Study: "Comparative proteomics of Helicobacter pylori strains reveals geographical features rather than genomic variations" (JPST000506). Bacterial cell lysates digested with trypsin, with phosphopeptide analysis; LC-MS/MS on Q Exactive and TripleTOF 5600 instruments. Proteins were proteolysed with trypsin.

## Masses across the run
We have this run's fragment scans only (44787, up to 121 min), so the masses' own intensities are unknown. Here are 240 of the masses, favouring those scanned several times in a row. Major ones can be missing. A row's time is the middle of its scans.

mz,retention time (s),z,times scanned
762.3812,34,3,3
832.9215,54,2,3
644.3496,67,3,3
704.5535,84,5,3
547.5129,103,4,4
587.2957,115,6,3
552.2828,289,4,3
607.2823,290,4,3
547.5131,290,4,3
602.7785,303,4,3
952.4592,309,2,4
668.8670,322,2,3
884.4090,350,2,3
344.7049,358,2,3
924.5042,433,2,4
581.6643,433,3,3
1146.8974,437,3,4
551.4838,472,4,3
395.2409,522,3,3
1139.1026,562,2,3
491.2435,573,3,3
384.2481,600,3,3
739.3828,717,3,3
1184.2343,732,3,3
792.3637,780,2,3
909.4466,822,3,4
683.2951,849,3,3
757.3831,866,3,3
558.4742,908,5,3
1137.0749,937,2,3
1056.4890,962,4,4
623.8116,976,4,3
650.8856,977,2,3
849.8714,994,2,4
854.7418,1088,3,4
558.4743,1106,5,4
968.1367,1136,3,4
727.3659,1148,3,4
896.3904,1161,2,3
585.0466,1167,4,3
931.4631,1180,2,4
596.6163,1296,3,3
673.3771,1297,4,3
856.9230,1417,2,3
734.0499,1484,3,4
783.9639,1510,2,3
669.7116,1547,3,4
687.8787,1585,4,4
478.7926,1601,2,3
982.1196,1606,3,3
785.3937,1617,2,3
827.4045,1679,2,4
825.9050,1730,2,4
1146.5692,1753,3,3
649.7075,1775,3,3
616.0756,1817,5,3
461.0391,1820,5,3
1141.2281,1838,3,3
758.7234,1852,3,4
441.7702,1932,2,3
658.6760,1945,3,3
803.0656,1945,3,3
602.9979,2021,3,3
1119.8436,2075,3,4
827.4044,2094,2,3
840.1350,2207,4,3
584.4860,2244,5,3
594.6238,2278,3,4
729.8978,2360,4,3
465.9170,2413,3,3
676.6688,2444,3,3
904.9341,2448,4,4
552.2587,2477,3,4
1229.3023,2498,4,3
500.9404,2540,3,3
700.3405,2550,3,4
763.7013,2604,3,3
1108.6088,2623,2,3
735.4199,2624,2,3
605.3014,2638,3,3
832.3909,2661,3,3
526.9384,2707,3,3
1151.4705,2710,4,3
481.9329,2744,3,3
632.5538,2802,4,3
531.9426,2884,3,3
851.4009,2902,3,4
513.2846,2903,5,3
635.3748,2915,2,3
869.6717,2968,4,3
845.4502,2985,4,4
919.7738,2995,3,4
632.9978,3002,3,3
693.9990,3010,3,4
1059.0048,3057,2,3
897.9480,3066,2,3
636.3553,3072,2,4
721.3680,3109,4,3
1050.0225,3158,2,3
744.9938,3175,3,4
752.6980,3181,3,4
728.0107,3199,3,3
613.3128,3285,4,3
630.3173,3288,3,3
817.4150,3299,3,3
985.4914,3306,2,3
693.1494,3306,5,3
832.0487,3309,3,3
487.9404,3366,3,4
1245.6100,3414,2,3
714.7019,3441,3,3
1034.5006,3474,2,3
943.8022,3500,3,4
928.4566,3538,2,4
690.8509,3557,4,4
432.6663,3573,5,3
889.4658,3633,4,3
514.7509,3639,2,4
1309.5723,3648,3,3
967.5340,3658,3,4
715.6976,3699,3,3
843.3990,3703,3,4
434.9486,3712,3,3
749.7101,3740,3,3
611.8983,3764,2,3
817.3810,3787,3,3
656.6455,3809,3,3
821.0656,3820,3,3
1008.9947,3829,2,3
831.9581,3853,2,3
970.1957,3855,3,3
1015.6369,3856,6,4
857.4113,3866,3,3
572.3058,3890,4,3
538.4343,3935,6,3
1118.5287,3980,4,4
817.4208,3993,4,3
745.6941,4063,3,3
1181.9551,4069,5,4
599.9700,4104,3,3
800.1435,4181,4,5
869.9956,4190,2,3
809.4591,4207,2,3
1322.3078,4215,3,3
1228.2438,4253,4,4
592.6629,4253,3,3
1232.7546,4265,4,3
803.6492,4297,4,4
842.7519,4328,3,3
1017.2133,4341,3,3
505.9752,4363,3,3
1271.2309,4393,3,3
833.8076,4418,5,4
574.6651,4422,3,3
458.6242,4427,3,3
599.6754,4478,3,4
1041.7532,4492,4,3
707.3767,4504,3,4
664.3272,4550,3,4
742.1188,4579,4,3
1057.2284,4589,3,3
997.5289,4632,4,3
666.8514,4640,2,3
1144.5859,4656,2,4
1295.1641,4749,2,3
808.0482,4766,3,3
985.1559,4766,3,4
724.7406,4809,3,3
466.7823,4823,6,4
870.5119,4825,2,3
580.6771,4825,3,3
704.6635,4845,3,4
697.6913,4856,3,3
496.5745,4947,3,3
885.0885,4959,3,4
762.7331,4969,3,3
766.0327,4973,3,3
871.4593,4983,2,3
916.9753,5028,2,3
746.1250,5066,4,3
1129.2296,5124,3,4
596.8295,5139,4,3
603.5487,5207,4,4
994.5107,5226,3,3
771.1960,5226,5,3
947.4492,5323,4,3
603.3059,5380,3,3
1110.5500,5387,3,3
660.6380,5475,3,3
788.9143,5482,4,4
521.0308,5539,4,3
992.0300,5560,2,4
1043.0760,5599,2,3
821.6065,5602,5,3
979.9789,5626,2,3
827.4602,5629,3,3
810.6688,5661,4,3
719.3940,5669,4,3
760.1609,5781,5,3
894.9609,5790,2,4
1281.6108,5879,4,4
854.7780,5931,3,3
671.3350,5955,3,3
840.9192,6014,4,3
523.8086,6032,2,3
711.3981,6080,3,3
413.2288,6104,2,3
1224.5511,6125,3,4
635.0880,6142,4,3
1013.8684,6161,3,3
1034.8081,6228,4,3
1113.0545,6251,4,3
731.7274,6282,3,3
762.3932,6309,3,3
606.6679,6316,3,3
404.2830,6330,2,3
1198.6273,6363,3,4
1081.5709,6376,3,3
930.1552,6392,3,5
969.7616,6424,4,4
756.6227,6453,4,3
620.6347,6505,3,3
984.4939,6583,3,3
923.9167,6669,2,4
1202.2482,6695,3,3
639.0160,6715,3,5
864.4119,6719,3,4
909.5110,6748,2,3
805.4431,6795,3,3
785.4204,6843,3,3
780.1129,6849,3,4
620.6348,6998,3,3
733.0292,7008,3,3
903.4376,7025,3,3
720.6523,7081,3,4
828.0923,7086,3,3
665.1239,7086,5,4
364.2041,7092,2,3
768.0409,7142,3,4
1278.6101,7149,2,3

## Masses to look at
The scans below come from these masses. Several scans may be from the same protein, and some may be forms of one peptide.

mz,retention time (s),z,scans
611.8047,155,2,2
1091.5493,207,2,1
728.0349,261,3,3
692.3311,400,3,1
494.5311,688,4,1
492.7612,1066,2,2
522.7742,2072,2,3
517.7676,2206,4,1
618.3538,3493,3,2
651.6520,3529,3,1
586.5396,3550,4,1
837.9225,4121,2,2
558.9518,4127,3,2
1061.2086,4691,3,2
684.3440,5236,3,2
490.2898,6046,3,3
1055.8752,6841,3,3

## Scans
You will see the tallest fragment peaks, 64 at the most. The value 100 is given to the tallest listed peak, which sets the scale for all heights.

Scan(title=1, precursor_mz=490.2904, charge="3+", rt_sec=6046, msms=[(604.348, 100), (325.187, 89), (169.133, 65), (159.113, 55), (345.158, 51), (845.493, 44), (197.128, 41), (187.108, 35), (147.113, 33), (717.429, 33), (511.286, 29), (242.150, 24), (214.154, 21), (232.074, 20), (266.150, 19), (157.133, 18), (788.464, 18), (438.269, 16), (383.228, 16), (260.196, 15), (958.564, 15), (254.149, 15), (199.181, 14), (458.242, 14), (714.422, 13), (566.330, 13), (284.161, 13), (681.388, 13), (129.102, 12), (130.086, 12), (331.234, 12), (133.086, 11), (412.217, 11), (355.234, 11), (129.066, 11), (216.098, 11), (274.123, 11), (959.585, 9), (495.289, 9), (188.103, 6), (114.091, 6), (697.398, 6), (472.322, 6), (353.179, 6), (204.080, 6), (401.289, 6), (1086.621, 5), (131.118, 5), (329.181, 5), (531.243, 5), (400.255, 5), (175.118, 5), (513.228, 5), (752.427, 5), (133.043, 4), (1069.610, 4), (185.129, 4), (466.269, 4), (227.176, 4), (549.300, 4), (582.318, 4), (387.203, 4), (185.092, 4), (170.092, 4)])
Marked peaks: 147.113 = y1 +K, 260.196 = y2 +L, 331.234 = y3 +A, 604.348 = y5 +LC[Carbamidomethyl], 717.429 = y6 +I, 788.464 = y7 +A, 845.493 = y8 +G, 958.564 = y9 +L, 1086.621 = y10 +Q, 187.108 = b2 +VS, 284.161 = b3 +P, 383.228 = b4 +V, 511.286 = b5 +Q, 681.388 = b7 +LG, 752.427 = b8 +A, 129.102 = y1-H2O, 130.086 = y1-NH3, 1069.610 = y10-NH3, 266.150 = b3-H2O, 159.113 = a2, 355.234 = a4, 129.066 = internal GA, 157.133 = internal AI-CO, 169.133 = internal PV-CO, 185.092 = internal SP, 185.129 = internal AI, 197.128 = internal PV, 199.181 = internal IL-CO, 204.080 = internal C[Carbamidomethyl]A-CO, 214.154 = internal QL-CO, 227.176 = internal IL, 232.074 = internal C[Carbamidomethyl]A, 242.150 = internal QL, 274.123 = internal LC[Carbamidomethyl], 325.187 = internal PVQ, 345.158 = internal LC[Carbamidomethyl]A, 387.203 = internal ILC[Carbamidomethyl], 412.217 = internal SPVQ, 438.269 = internal PVQL, 458.242 = internal AILC[Carbamidomethyl], 495.289 = internal PVQLG, 566.330 = internal PVQLGA, 133.043 = C(cam) immonium
Putative peptide: VSPVQLGAILC[Carbamidomethyl]ALK (prob. 0.99)
From: Anthranilate phosphoribosyltransferase (trpD, P56737)

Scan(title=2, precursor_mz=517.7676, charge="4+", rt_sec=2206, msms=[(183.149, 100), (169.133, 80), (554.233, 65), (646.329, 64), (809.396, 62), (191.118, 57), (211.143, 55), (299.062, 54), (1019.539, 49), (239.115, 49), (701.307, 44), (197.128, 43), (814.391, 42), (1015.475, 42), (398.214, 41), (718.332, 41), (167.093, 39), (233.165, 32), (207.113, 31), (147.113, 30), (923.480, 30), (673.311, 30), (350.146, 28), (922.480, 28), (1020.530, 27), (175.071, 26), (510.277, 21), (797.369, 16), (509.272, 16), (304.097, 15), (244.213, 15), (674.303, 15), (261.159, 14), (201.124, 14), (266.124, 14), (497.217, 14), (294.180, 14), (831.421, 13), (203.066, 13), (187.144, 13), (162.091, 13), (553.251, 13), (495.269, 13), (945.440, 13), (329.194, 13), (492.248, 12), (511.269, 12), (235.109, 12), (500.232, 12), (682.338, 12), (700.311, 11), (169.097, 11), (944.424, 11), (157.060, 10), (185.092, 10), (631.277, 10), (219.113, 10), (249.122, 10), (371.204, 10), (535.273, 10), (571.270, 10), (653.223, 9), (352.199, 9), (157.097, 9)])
Marked peaks: 147.113 = y1 +K, 294.180 = y2 +F, 509.272 = y4 +QS, 646.329 = y5 +H, 809.396 = y6 +Y, 922.480 = y7 +L, 1019.539 = y8 +P, 510.277 = y8²⁺, 571.270 = b5, 718.332 = b6 +F, 831.421 = b7 +L, 492.248 = y4-NH3, 350.146 = b3-NH3, 497.217 = b4-NH3, 553.251 = b5-H2O, 554.233 = b5-NH3, 700.311 = b6-H2O, 701.307 = b6-NH3, 814.391 = b7-NH3, 511.269 = internal PLYH, 923.480 = y7 iso1
Putative peptide: QTHFGFLFAPLYHQSFK (prob. 0.99)
From: Anthranilate phosphoribosyltransferase (trpD, P56737)

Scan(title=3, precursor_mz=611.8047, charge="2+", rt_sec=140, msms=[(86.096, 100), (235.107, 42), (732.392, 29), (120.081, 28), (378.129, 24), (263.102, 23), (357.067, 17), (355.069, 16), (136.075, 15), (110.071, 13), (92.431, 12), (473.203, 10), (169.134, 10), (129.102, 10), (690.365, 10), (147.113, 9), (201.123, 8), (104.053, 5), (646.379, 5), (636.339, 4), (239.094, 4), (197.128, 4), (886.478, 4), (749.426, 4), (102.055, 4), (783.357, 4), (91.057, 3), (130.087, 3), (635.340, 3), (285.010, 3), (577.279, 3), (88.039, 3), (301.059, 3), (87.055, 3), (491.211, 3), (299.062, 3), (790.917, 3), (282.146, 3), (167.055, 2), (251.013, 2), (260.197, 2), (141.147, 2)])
Marked peaks: 147.113 = y1 +K, 260.197 = y2 +L, 635.340 = y5 +PYD, 732.392 = y6 +P, 263.102 = b2 +DF, 378.129 = b3 +D, 491.211 = b4 +L, 129.102 = y1-H2O, 130.087 = y1-NH3, 473.203 = b4-H2O, 88.039 = a1, 235.107 = a2, 86.096 = L/I immonium, 120.081 = F immonium, 136.075 = Y immonium
Putative peptide: DFDLPPYDLK (prob. 0.99)
From: Anthranilate phosphoribosyltransferase (trpD, P56737)

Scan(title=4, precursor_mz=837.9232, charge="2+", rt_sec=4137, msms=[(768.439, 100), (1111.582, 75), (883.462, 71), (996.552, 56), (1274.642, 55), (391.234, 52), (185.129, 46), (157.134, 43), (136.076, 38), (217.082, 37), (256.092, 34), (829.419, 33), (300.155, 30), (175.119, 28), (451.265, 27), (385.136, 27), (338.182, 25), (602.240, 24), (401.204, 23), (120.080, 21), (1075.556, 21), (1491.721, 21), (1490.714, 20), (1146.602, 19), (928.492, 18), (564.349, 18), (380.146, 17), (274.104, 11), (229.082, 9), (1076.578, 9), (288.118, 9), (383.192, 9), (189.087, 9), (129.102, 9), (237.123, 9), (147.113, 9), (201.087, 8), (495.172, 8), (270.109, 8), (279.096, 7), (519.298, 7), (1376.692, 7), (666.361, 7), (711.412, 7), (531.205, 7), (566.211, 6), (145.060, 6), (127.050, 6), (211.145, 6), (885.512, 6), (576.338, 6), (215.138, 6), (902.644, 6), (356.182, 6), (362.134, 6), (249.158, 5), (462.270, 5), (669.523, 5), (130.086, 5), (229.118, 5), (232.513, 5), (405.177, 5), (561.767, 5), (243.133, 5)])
Marked peaks: 175.119 = y1 +R, 338.182 = y2 +Y, 451.265 = y3 +L, 564.349 = y4 +I, 711.412 = y5 +F, 768.439 = y6 +G, 883.462 = y7 +D, 996.552 = y8 +I, 1111.582 = y9 +D, 1274.642 = y10 +Y, 1490.714 = y12 +DT, 185.129 = b2 +IA, 300.155 = b3 +D, 401.204 = b4 +T, 383.192 = b4-H2O, 157.134 = a2, 189.087 = internal DT-CO, 217.082 = internal DT, 229.118 = internal DI, 270.109 = internal ADT-H2O, 279.096 = internal YD, 288.118 = internal ADT, 362.134 = internal DTY-H2O, 380.146 = internal DTY, 495.172 = internal DTYD, 120.080 = F immonium, 136.076 = Y immonium, 1491.721 = y12 iso1
Putative peptide: IADTYDIDGFILYR (prob. 0.99)
From: Fibronectin (NCTC13338_00745, A0A377IQS6)

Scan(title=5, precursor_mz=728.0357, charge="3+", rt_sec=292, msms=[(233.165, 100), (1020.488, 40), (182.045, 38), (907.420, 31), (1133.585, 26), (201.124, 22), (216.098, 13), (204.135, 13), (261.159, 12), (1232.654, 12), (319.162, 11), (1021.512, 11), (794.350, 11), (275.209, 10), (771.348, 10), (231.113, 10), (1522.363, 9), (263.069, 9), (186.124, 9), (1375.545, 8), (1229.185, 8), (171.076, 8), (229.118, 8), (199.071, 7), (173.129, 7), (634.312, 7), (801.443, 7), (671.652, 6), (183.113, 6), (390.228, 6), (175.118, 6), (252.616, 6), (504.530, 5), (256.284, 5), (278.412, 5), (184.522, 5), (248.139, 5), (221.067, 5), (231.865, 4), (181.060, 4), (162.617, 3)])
Marked peaks: 275.209 = y2 +KK, 390.228 = y3 +D, 634.312 = y5 +DE, 794.350 = y6 +C[Carbamidomethyl], 907.420 = y7 +L, 1020.488 = y8 +L, 1133.585 = y9 +I, 1232.654 = y10 +V, 261.159 = b2 +FI, 233.165 = a2, 173.129 = internal IS-CO, 183.113 = internal IS-H2O, 201.124 = internal IS, 216.098 = internal SQ
Putative peptide: FISQC[Carbamidomethyl]SLNVILLC[Carbamidomethyl]DEDKK (prob. 0.99)
From: Putative peroxiredoxin bcp (bcp, A0ABD7CAH1)

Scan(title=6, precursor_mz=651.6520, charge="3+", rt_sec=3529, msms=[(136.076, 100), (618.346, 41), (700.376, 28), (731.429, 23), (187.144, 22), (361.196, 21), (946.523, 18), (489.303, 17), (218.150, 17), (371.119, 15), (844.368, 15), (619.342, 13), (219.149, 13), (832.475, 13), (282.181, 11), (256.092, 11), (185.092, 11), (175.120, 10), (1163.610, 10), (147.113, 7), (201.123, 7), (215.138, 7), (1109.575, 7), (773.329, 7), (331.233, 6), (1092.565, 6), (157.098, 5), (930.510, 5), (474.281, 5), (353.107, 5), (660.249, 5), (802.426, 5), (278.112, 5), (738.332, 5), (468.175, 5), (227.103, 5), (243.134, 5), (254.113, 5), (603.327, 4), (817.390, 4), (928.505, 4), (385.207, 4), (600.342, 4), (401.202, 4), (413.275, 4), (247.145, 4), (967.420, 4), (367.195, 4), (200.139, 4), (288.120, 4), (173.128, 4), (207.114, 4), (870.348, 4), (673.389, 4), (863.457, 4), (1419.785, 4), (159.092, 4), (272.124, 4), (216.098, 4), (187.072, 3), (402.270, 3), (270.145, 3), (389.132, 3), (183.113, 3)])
Marked peaks: 147.113 = y1 +K, 218.150 = y2 +A, 331.233 = y3 +I, 402.270 = y4 +A, 489.303 = y5 +S, 618.346 = y6 +E, 731.429 = y7 +I, 832.475 = y8 +T, 946.523 = y9 +N, 1109.575 = y10 +Y, 187.072 = b2 +EG, 389.132 = b4 +SD, 660.249 = b7 +PSS, 773.329 = b8 +L, 844.368 = b9 +A, 200.139 = y2-H2O, 201.123 = y2-NH3, 600.342 = y6-H2O, 928.505 = y9-H2O, 1092.565 = y10-NH3, 1163.610 = y11-NH3, 256.092 = b3-H2O, 371.119 = b4-H2O, 468.175 = b5-H2O, 157.098 = internal PS-CO, 185.092 = internal PS, 187.144 = internal TI-CO, 215.138 = internal TI, 216.098 = internal NT, 243.134 = internal IE, 254.113 = internal PSS-H2O, 272.124 = internal PSS, 278.112 = internal YN, 288.120 = internal ESA, 385.207 = internal PSSL, 401.202 = internal IESA, 136.076 = Y immonium
Putative peptide: EGSDPSSLAYNTIESAIAK (prob. 0.99)
From: Signal recognition particle receptor FtsY (ftsY, Q9ZL80)

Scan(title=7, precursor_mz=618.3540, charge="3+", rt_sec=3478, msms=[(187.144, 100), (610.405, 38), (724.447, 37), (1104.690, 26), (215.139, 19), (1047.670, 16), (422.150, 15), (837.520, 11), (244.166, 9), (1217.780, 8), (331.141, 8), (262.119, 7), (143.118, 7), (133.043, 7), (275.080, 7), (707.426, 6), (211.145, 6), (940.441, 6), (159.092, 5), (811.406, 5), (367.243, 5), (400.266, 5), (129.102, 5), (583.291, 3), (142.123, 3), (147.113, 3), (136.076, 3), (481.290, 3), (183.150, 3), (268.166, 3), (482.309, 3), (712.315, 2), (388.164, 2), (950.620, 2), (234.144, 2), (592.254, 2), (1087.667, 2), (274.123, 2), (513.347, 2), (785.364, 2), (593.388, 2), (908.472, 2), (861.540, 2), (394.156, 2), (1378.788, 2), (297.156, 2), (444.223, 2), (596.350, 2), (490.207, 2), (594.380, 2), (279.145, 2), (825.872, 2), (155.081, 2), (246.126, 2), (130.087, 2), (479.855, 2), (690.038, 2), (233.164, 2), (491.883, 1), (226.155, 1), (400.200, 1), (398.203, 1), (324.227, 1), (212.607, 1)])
Marked peaks: 147.113 = y1 +K, 244.166 = y2 +P, 400.266 = y3 +R, 513.347 = y4 +L, 610.405 = y5 +P, 724.447 = y6 +N, 950.620 = y8 +LI, 1047.670 = y9 +P, 1104.690 = y10 +G, 1217.780 = y11 +L, 215.139 = b2 +TI, 129.102 = y1-H2O, 130.087 = y1-NH3, 226.155 = y2-H2O, 707.426 = y6-NH3, 1087.667 = y10-NH3, 187.144 = a2, 155.081 = internal GP, 183.150 = internal PL-CO, 211.145 = internal PL, 246.126 = internal C[Carbamidomethyl]L-CO, 262.119 = internal FN, 268.166 = internal LGP, 274.123 = internal C[Carbamidomethyl]L, 275.080 = internal NC[Carbamidomethyl], 324.227 = internal PLI, 331.141 = internal C[Carbamidomethyl]LG, 367.243 = internal PLR, 388.164 = internal NC[Carbamidomethyl]L, 422.150 = internal FNC[Carbamidomethyl], 481.290 = internal NPLR, 133.043 = C(cam) immonium
Putative peptide: TIFNC[Carbamidomethyl]LGPLINPLRPK (prob. 0.99)
From: Anthranilate phosphoribosyltransferase (trpD, P56737)

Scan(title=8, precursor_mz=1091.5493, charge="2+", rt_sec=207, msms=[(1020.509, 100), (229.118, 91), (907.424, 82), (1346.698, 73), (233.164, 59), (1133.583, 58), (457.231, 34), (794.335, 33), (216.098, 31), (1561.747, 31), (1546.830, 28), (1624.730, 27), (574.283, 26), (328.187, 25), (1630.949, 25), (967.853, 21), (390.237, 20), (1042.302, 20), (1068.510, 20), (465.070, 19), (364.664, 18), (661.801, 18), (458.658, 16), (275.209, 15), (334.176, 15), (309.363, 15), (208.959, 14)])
Same neutral mass as scan 5, in a different charge state. Shared peaks include that scan's y2, y3, y6, y7, y8 and y9.
Marked peaks: 275.209 = y2 +KK, 390.237 = y3 +D, 794.335 = y6 +C[Carbamidomethyl]DE, 907.424 = y7 +L, 1020.509 = y8 +L, 1133.583 = y9 +I, 1346.698 = y11 +NV, 1546.830 = y13 +SL, 233.164 = a2, 216.098 = internal SQ
Putative peptide: FISQC[Carbamidomethyl]SLNVILLC[Carbamidomethyl]DEDKK (prob. 0.90)
From: Putative peroxiredoxin bcp (bcp, A0ABD7CAH1)

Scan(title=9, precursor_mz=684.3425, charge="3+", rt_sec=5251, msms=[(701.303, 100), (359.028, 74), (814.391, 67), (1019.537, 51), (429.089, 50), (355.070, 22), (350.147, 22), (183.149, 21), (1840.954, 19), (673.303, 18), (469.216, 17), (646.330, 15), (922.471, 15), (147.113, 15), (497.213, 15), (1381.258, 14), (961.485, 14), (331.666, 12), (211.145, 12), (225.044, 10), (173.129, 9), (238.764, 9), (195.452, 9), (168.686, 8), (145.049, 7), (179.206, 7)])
Compared with scan 2, the neutral mass is about 17.04 Da lighter. Recurring here: that scan's y1, y5, y7 and y8. Shifted by that mass: that scan's b6 to 701.303, b7 to 814.391.
Marked peaks: 147.113 = y1 +K, 646.330 = y5, 922.471 = y7 +LY, 1019.537 = y8 +P, 350.147 = b3 +[Gln->pyro-Glu]-QTH, 497.213 = b4 +F, 701.303 = b6 +GF, 814.391 = b7 +L, 961.485 = y16-H2O²⁺, 469.216 = a4, 183.149 = internal PL-CO, 211.145 = internal PL
Putative peptide: [Gln->pyro-Glu]-QTHFGFLFAPLYHQSFK (prob. 0.99)
From: Anthranilate phosphoribosyltransferase (trpD, P56737)

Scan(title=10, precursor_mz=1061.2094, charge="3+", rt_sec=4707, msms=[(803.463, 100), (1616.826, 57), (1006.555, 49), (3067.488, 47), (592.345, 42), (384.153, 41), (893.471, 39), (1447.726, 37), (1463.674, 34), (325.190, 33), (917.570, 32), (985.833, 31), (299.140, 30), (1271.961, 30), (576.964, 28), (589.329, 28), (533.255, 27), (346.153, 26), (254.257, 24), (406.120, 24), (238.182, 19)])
Marked peaks: 589.329 = y5, 803.463 = y7 +LT, 1616.826 = y14, 592.345 = b5, 893.471 = b8 +SDV, 1006.555 = b9 +I
Putative peptide: HLIEVSDVINDTTQPNLDM[Oxidation]NLLTTEIAR (prob. 0.60)
From: Penicillin-binding protein activator LpoB (lpoB, A0AB37UYN0), if the peptide is right

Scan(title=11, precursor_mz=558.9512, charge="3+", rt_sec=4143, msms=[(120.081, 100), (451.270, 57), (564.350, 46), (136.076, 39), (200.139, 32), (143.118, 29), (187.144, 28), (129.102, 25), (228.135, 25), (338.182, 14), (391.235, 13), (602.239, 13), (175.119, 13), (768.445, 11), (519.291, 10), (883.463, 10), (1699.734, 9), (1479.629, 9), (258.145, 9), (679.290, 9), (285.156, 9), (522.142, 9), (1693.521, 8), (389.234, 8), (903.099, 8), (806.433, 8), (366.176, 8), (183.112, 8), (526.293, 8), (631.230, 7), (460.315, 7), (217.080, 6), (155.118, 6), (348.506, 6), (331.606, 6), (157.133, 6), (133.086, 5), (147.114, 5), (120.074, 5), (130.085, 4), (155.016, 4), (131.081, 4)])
Same neutral mass as scan 4, at another charge and at about the same time. The peaks in common include scan 4's y1, y2, y3, y4, y6 and y7.
Marked peaks: 175.119 = y1 +R, 338.182 = y2 +Y, 451.270 = y3 +L, 564.350 = y4 +I, 768.445 = y6 +GF, 883.463 = y7 +D, 679.290 = b6, 157.133 = a2, 217.080 = internal DT, 120.081 = F immonium, 136.076 = Y immonium
Putative peptide: IADTYDIDGFILYR (prob. 0.99)
From: Fibronectin (NCTC13338_00745, A0A377IQS6)

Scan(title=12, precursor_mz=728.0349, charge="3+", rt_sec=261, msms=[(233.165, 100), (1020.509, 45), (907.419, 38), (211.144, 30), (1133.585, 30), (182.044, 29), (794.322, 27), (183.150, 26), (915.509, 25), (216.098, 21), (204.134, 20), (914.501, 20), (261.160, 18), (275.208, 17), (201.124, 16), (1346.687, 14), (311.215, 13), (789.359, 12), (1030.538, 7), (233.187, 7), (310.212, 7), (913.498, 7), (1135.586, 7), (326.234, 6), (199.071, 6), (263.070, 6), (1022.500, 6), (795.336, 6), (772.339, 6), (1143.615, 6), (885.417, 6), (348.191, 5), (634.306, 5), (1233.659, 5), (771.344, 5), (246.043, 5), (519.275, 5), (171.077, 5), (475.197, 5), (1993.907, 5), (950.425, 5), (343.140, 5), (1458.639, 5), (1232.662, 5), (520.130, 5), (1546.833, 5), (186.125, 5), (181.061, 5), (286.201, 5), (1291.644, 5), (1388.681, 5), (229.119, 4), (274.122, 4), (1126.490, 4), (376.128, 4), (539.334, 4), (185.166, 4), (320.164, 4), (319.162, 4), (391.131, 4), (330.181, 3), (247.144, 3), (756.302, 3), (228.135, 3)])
Same neutral mass as scan 8, at another charge. Recurring here: that scan's y2, y6, y7, y8, y9, y11 and y13.
Marked peaks: 275.208 = y2 +KK, 519.275 = y4 +ED, 634.306 = y5 +D, 794.322 = y6 +C[Carbamidomethyl], 907.419 = y7 +L, 1020.509 = y8 +L, 1133.585 = y9 +I, 1232.662 = y10 +V, 1346.687 = y11 +N, 1546.833 = y13 +SL, 261.160 = b2 +FI, 348.191 = b3 +S, 950.425 = b8, 330.181 = b3-H2O, 233.165 = a2, 201.124 = internal IS, 216.098 = internal SQ, 228.135 = internal LN, 274.122 = internal LC[Carbamidomethyl], 376.128 = internal SQC[Carbamidomethyl], 475.197 = internal C[Carbamidomethyl]SLN, 1233.659 = y10 iso1
Putative peptide: FISQC[Carbamidomethyl]SLNVILLC[Carbamidomethyl]DEDKK (prob. 0.99)
From: Putative peroxiredoxin bcp (bcp, A0ABD7CAH1)

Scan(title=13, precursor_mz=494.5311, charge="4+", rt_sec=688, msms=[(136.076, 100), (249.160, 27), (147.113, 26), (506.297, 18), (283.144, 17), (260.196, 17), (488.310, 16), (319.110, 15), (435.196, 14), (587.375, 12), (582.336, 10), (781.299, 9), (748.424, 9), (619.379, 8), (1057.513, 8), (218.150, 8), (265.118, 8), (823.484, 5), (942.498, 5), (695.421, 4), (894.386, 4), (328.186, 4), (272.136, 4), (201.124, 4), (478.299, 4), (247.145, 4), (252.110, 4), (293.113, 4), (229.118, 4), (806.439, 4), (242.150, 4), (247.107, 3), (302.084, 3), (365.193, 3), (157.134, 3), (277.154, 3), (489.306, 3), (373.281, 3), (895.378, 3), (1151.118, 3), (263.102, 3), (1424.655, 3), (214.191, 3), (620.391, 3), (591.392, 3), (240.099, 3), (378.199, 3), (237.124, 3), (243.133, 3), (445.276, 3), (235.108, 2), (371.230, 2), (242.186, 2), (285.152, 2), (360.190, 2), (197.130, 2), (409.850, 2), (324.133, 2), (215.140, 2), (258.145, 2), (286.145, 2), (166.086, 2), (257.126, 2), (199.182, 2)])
Marked peaks: 147.113 = y1 +K, 218.150 = y2 +A, 445.276 = y4 +NL, 582.336 = y5 +H, 695.421 = y6 +I, 823.484 = y7 +Q, 242.186 = b2 +KL, 506.297 = b4 +TY, 619.379 = b5 +L, 748.424 = b6 +E, 201.124 = y2-NH3, 214.191 = a2, 478.299 = a4, 197.130 = internal LT-H2O, 215.140 = internal LT, 237.124 = internal TY-CO, 242.150 = internal LQ, 243.133 = internal LE, 247.107 = internal TY-H2O, 249.160 = internal YL-CO, 252.110 = internal HN, 257.126 = internal QQ, 265.118 = internal TY, 277.154 = internal YL, 293.113 = internal EY, 360.190 = internal LTY-H2O, 365.193 = internal IHN, 378.199 = internal LTY, 136.076 = Y immonium
Putative peptide: KLTYLEYLQQIHNLAK (prob. 0.99)
From: Type I restriction enzyme endonuclease subunit (F7218_02800, A0A7K1NZC9)

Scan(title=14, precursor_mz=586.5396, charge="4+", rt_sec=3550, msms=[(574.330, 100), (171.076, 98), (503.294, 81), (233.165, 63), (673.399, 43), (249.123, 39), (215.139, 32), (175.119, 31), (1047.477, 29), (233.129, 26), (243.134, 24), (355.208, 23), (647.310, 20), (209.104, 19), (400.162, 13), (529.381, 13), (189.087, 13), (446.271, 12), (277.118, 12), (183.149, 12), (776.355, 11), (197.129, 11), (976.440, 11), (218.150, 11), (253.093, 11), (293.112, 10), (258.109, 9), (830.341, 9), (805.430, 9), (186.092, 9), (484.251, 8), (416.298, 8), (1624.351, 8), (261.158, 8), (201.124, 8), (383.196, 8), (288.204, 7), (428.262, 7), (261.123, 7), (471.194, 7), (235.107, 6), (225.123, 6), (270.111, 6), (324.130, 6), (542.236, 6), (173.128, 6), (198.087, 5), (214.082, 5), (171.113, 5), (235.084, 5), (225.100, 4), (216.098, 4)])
Marked peaks: no ion series assigned
Putative peptide: no peptide assigned

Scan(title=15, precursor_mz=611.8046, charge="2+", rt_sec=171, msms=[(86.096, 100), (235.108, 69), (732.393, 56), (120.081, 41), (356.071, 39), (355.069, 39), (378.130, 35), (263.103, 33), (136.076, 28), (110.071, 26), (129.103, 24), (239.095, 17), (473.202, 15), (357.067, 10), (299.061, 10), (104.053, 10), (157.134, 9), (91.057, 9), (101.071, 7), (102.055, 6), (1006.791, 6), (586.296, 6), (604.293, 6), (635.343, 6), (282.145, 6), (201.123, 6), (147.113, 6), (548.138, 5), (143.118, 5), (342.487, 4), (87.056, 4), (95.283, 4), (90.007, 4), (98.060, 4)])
The same precursor as scan 3. Shared peaks include scan 3's b2, b3, y1, y5 and y6.
Marked peaks: 147.113 = y1 +K, 635.343 = y5, 732.393 = y6 +P, 263.103 = b2 +DF, 378.130 = b3 +D, 129.103 = y1-H2O, 473.202 = b4-H2O, 235.108 = a2, 86.096 = L/I immonium, 120.081 = F immonium, 136.076 = Y immonium
Putative peptide: DFDLPPYDLK (prob. 0.98)
From: Anthranilate phosphoribosyltransferase (trpD, P56737)

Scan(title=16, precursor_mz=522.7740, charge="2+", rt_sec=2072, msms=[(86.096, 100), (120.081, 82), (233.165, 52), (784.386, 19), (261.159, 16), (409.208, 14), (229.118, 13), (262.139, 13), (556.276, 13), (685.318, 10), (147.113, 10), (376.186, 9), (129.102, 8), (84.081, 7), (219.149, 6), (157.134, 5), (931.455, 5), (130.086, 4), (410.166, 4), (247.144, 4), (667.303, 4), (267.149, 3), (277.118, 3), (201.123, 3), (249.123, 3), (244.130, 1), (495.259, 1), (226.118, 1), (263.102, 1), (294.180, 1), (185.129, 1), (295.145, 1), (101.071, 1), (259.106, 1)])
Marked peaks: 147.113 = y1 +K, 262.139 = y2 +D, 409.208 = y3 +F, 556.276 = y4 +F, 685.318 = y5 +E, 784.386 = y6 +V, 931.455 = y7 +F, 261.159 = b2 +LF, 129.102 = y1-H2O, 130.086 = y1-NH3, 244.130 = y2-H2O, 667.303 = y5-H2O, 233.165 = a2, 201.123 = internal VE-CO, 219.149 = internal FV-CO, 229.118 = internal VE, 247.144 = internal FV, 249.123 = internal EF-CO, 259.106 = internal EF-H2O, 263.102 = internal FD, 267.149 = internal FF-CO, 277.118 = internal EF, 295.145 = internal FF, 376.186 = internal FVE, 84.081 = K-NH3 immonium, 86.096 = L/I immonium, 120.081 = F immonium
Putative peptide: LFVEFFDK (prob. 0.99)
From: Fibronectin (NCTC13338_00745, A0A377IQS6)

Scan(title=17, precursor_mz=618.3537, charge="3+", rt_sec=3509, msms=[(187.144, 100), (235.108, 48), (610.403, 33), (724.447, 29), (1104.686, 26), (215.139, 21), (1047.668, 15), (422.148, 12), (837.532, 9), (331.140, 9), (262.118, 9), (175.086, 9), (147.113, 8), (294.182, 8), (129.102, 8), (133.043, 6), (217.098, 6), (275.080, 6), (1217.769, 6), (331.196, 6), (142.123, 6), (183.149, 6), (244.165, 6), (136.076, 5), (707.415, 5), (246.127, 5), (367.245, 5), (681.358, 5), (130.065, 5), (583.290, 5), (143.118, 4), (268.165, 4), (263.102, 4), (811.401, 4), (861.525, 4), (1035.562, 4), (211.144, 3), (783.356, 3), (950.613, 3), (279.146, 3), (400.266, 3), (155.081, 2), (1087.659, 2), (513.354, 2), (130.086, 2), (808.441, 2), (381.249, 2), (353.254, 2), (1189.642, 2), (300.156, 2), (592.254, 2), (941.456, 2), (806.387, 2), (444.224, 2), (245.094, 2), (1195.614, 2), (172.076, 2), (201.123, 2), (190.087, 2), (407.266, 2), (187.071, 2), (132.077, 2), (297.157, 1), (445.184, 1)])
Same precursor as scan 7. Shared peaks include that scan's y3, y4, y5, y6, y8, y9, y10 and y11.
Marked peaks: 147.113 = y1 +K, 244.165 = y2 +P, 400.266 = y3 +R, 513.354 = y4 +L, 610.403 = y5 +P, 724.447 = y6 +N, 837.532 = y7 +I, 950.613 = y8 +L, 1047.668 = y9 +P, 1104.686 = y10 +G, 1217.769 = y11 +L, 215.139 = b2 +TI, 806.387 = b7, 129.102 = y1-H2O, 130.086 = y1-NH3, 707.415 = y6-NH3, 1087.659 = y10-NH3, 187.144 = a2, 155.081 = internal GP, 183.149 = internal PL-CO, 211.144 = internal PL, 262.118 = internal FN, 268.165 = internal LGP, 275.080 = internal NC[Carbamidomethyl], 367.245 = internal PLR, 381.249 = internal LGPL, 422.148 = internal FNC[Carbamidomethyl], 445.184 = internal NC[Carbamidomethyl]LG, 133.043 = C(cam) immonium
Putative peptide: TIFNC[Carbamidomethyl]LGPLINPLRPK (prob. 0.99)
From: Anthranilate phosphoribosyltransferase (trpD, P56737)

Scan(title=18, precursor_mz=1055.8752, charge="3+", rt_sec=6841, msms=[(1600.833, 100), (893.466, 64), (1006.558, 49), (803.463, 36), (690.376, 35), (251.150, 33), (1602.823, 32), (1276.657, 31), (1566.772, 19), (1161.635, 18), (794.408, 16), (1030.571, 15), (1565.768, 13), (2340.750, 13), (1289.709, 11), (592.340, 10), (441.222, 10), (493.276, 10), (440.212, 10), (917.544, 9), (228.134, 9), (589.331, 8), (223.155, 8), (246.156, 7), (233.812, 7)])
Marked peaks: 246.156 = y2 +AR, 589.331 = y5 +TEI, 690.376 = y6 +T, 803.463 = y7 +L, 1030.571 = y9 +NL, 1161.635 = y10 +M, 1276.657 = y11 +D, 1600.833 = y14 +PNL, 251.150 = b2 +HL, 493.276 = b4 +IE, 592.340 = b5 +V, 794.408 = b7 +SD, 893.466 = b8 +V, 1006.558 = b9 +I, 1565.768 = b14, 223.155 = a2, 228.134 = internal IN, 440.212 = internal PNLD, 1566.772 = b14 iso1
Putative peptide: HLIEVSDVINDTTQPNLDMNLLTTEIAR (prob. 0.99)
From: Penicillin-binding protein activator LpoB (lpoB, A0AB37UYN0)

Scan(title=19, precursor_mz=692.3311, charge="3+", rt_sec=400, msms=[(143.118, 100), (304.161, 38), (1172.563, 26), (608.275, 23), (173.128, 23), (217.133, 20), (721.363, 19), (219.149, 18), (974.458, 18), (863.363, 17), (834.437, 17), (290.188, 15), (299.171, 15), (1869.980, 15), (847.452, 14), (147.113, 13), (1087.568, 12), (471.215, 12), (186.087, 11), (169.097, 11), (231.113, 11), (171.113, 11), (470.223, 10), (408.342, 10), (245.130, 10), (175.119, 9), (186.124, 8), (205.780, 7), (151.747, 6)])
Marked peaks: no ion series assigned
Putative peptide: no confident match

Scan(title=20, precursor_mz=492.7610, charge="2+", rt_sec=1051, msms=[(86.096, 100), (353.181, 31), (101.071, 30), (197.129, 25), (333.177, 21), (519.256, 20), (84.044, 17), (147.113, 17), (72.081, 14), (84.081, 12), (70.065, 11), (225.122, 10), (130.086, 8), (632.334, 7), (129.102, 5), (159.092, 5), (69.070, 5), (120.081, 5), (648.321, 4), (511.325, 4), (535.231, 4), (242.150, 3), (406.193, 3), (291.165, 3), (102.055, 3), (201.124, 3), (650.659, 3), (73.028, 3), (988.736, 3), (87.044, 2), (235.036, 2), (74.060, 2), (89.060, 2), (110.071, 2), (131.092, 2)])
Marked peaks: 147.113 = y1 +K, 333.177 = y3 +GE, 519.256 = y4 +W, 632.334 = y5 +L, 225.122 = b2 +[Gln->pyro-Glu]-QL, 353.181 = b3 +Q, 129.102 = y1-H2O, 130.086 = y1-NH3, 84.044 = a1, 197.129 = a2, 242.150 = internal LQ, 84.081 = K-NH3 immonium, 86.096 = L/I immonium, 101.071 = Q immonium, 102.055 = E immonium, 159.092 = W immonium
Putative peptide: [Gln->pyro-Glu]-QLQLWGEK (prob. 0.99)
From: Signal recognition particle receptor FtsY (ftsY, Q9ZL80)

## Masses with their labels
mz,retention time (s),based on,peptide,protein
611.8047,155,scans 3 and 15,DFDLPPYDLK,trpD
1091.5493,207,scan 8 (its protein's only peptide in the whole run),FISQC[Carbamidomethyl]SLNVILLC[Carbamidomethyl]DEDKK,bcp (rests on one peptide)
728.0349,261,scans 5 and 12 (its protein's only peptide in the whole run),FISQC[Carbamidomethyl]SLNVILLC[Carbamidomethyl]DEDKK,bcp (rests on one peptide)
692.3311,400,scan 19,no label,-
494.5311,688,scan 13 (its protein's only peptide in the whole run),KLTYLEYLQQIHNLAK,Type I restriction enzyme endonuclease subunit (A0A7K1NZC9) (rests on one peptide)
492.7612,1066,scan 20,[Gln->pyro-Glu]-QLQLWGEK,ftsY
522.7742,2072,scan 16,LFVEFFDK,Fibronectin (A0A377IQS6)
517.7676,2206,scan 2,QTHFGFLFAPLYHQSFK,trpD
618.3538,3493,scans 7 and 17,TIFNC[Carbamidomethyl]LGPLINPLRPK,trpD
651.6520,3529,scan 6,EGSDPSSLAYNTIESAIAK,ftsY
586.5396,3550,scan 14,no label,-
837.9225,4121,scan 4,IADTYDIDGFILYR,Fibronectin (A0A377IQS6)
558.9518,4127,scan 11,IADTYDIDGFILYR,Fibronectin (A0A377IQS6)
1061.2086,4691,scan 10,HLIEVSDVINDTTQPNLDM[Oxidation]NLLTTEIAR (uncertain),"lpoB, if the peptide is right"
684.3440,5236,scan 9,[Gln->pyro-Glu]-QTHFGFLFAPLYHQSFK,trpD
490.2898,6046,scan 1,VSPVQLGAILC[Carbamidomethyl]ALK,trpD
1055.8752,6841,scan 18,HLIEVSDVINDTTQPNLDMNLLTTEIAR,lpoB

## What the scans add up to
- Scans 1, 2, 3, 7, 9, 15 and 17: 4 peptides of Anthranilate phosphoribosyltransferase (trpD, P56737). These scans cover residues 31-44, 143-159, 172-187 and 250-259 of its 335 residues.
- Scans 4, 11 and 16: 2 peptides of Fibronectin (NCTC13338_00745, A0A377IQS6). These scans cover residues 69-82 and 192-199 of its 419 residues.
- Scans 6 and 20: 2 peptides of Signal recognition particle receptor FtsY (ftsY, Q9ZL80). These scans cover residues 132-139 and 149-167 of its 293 residues.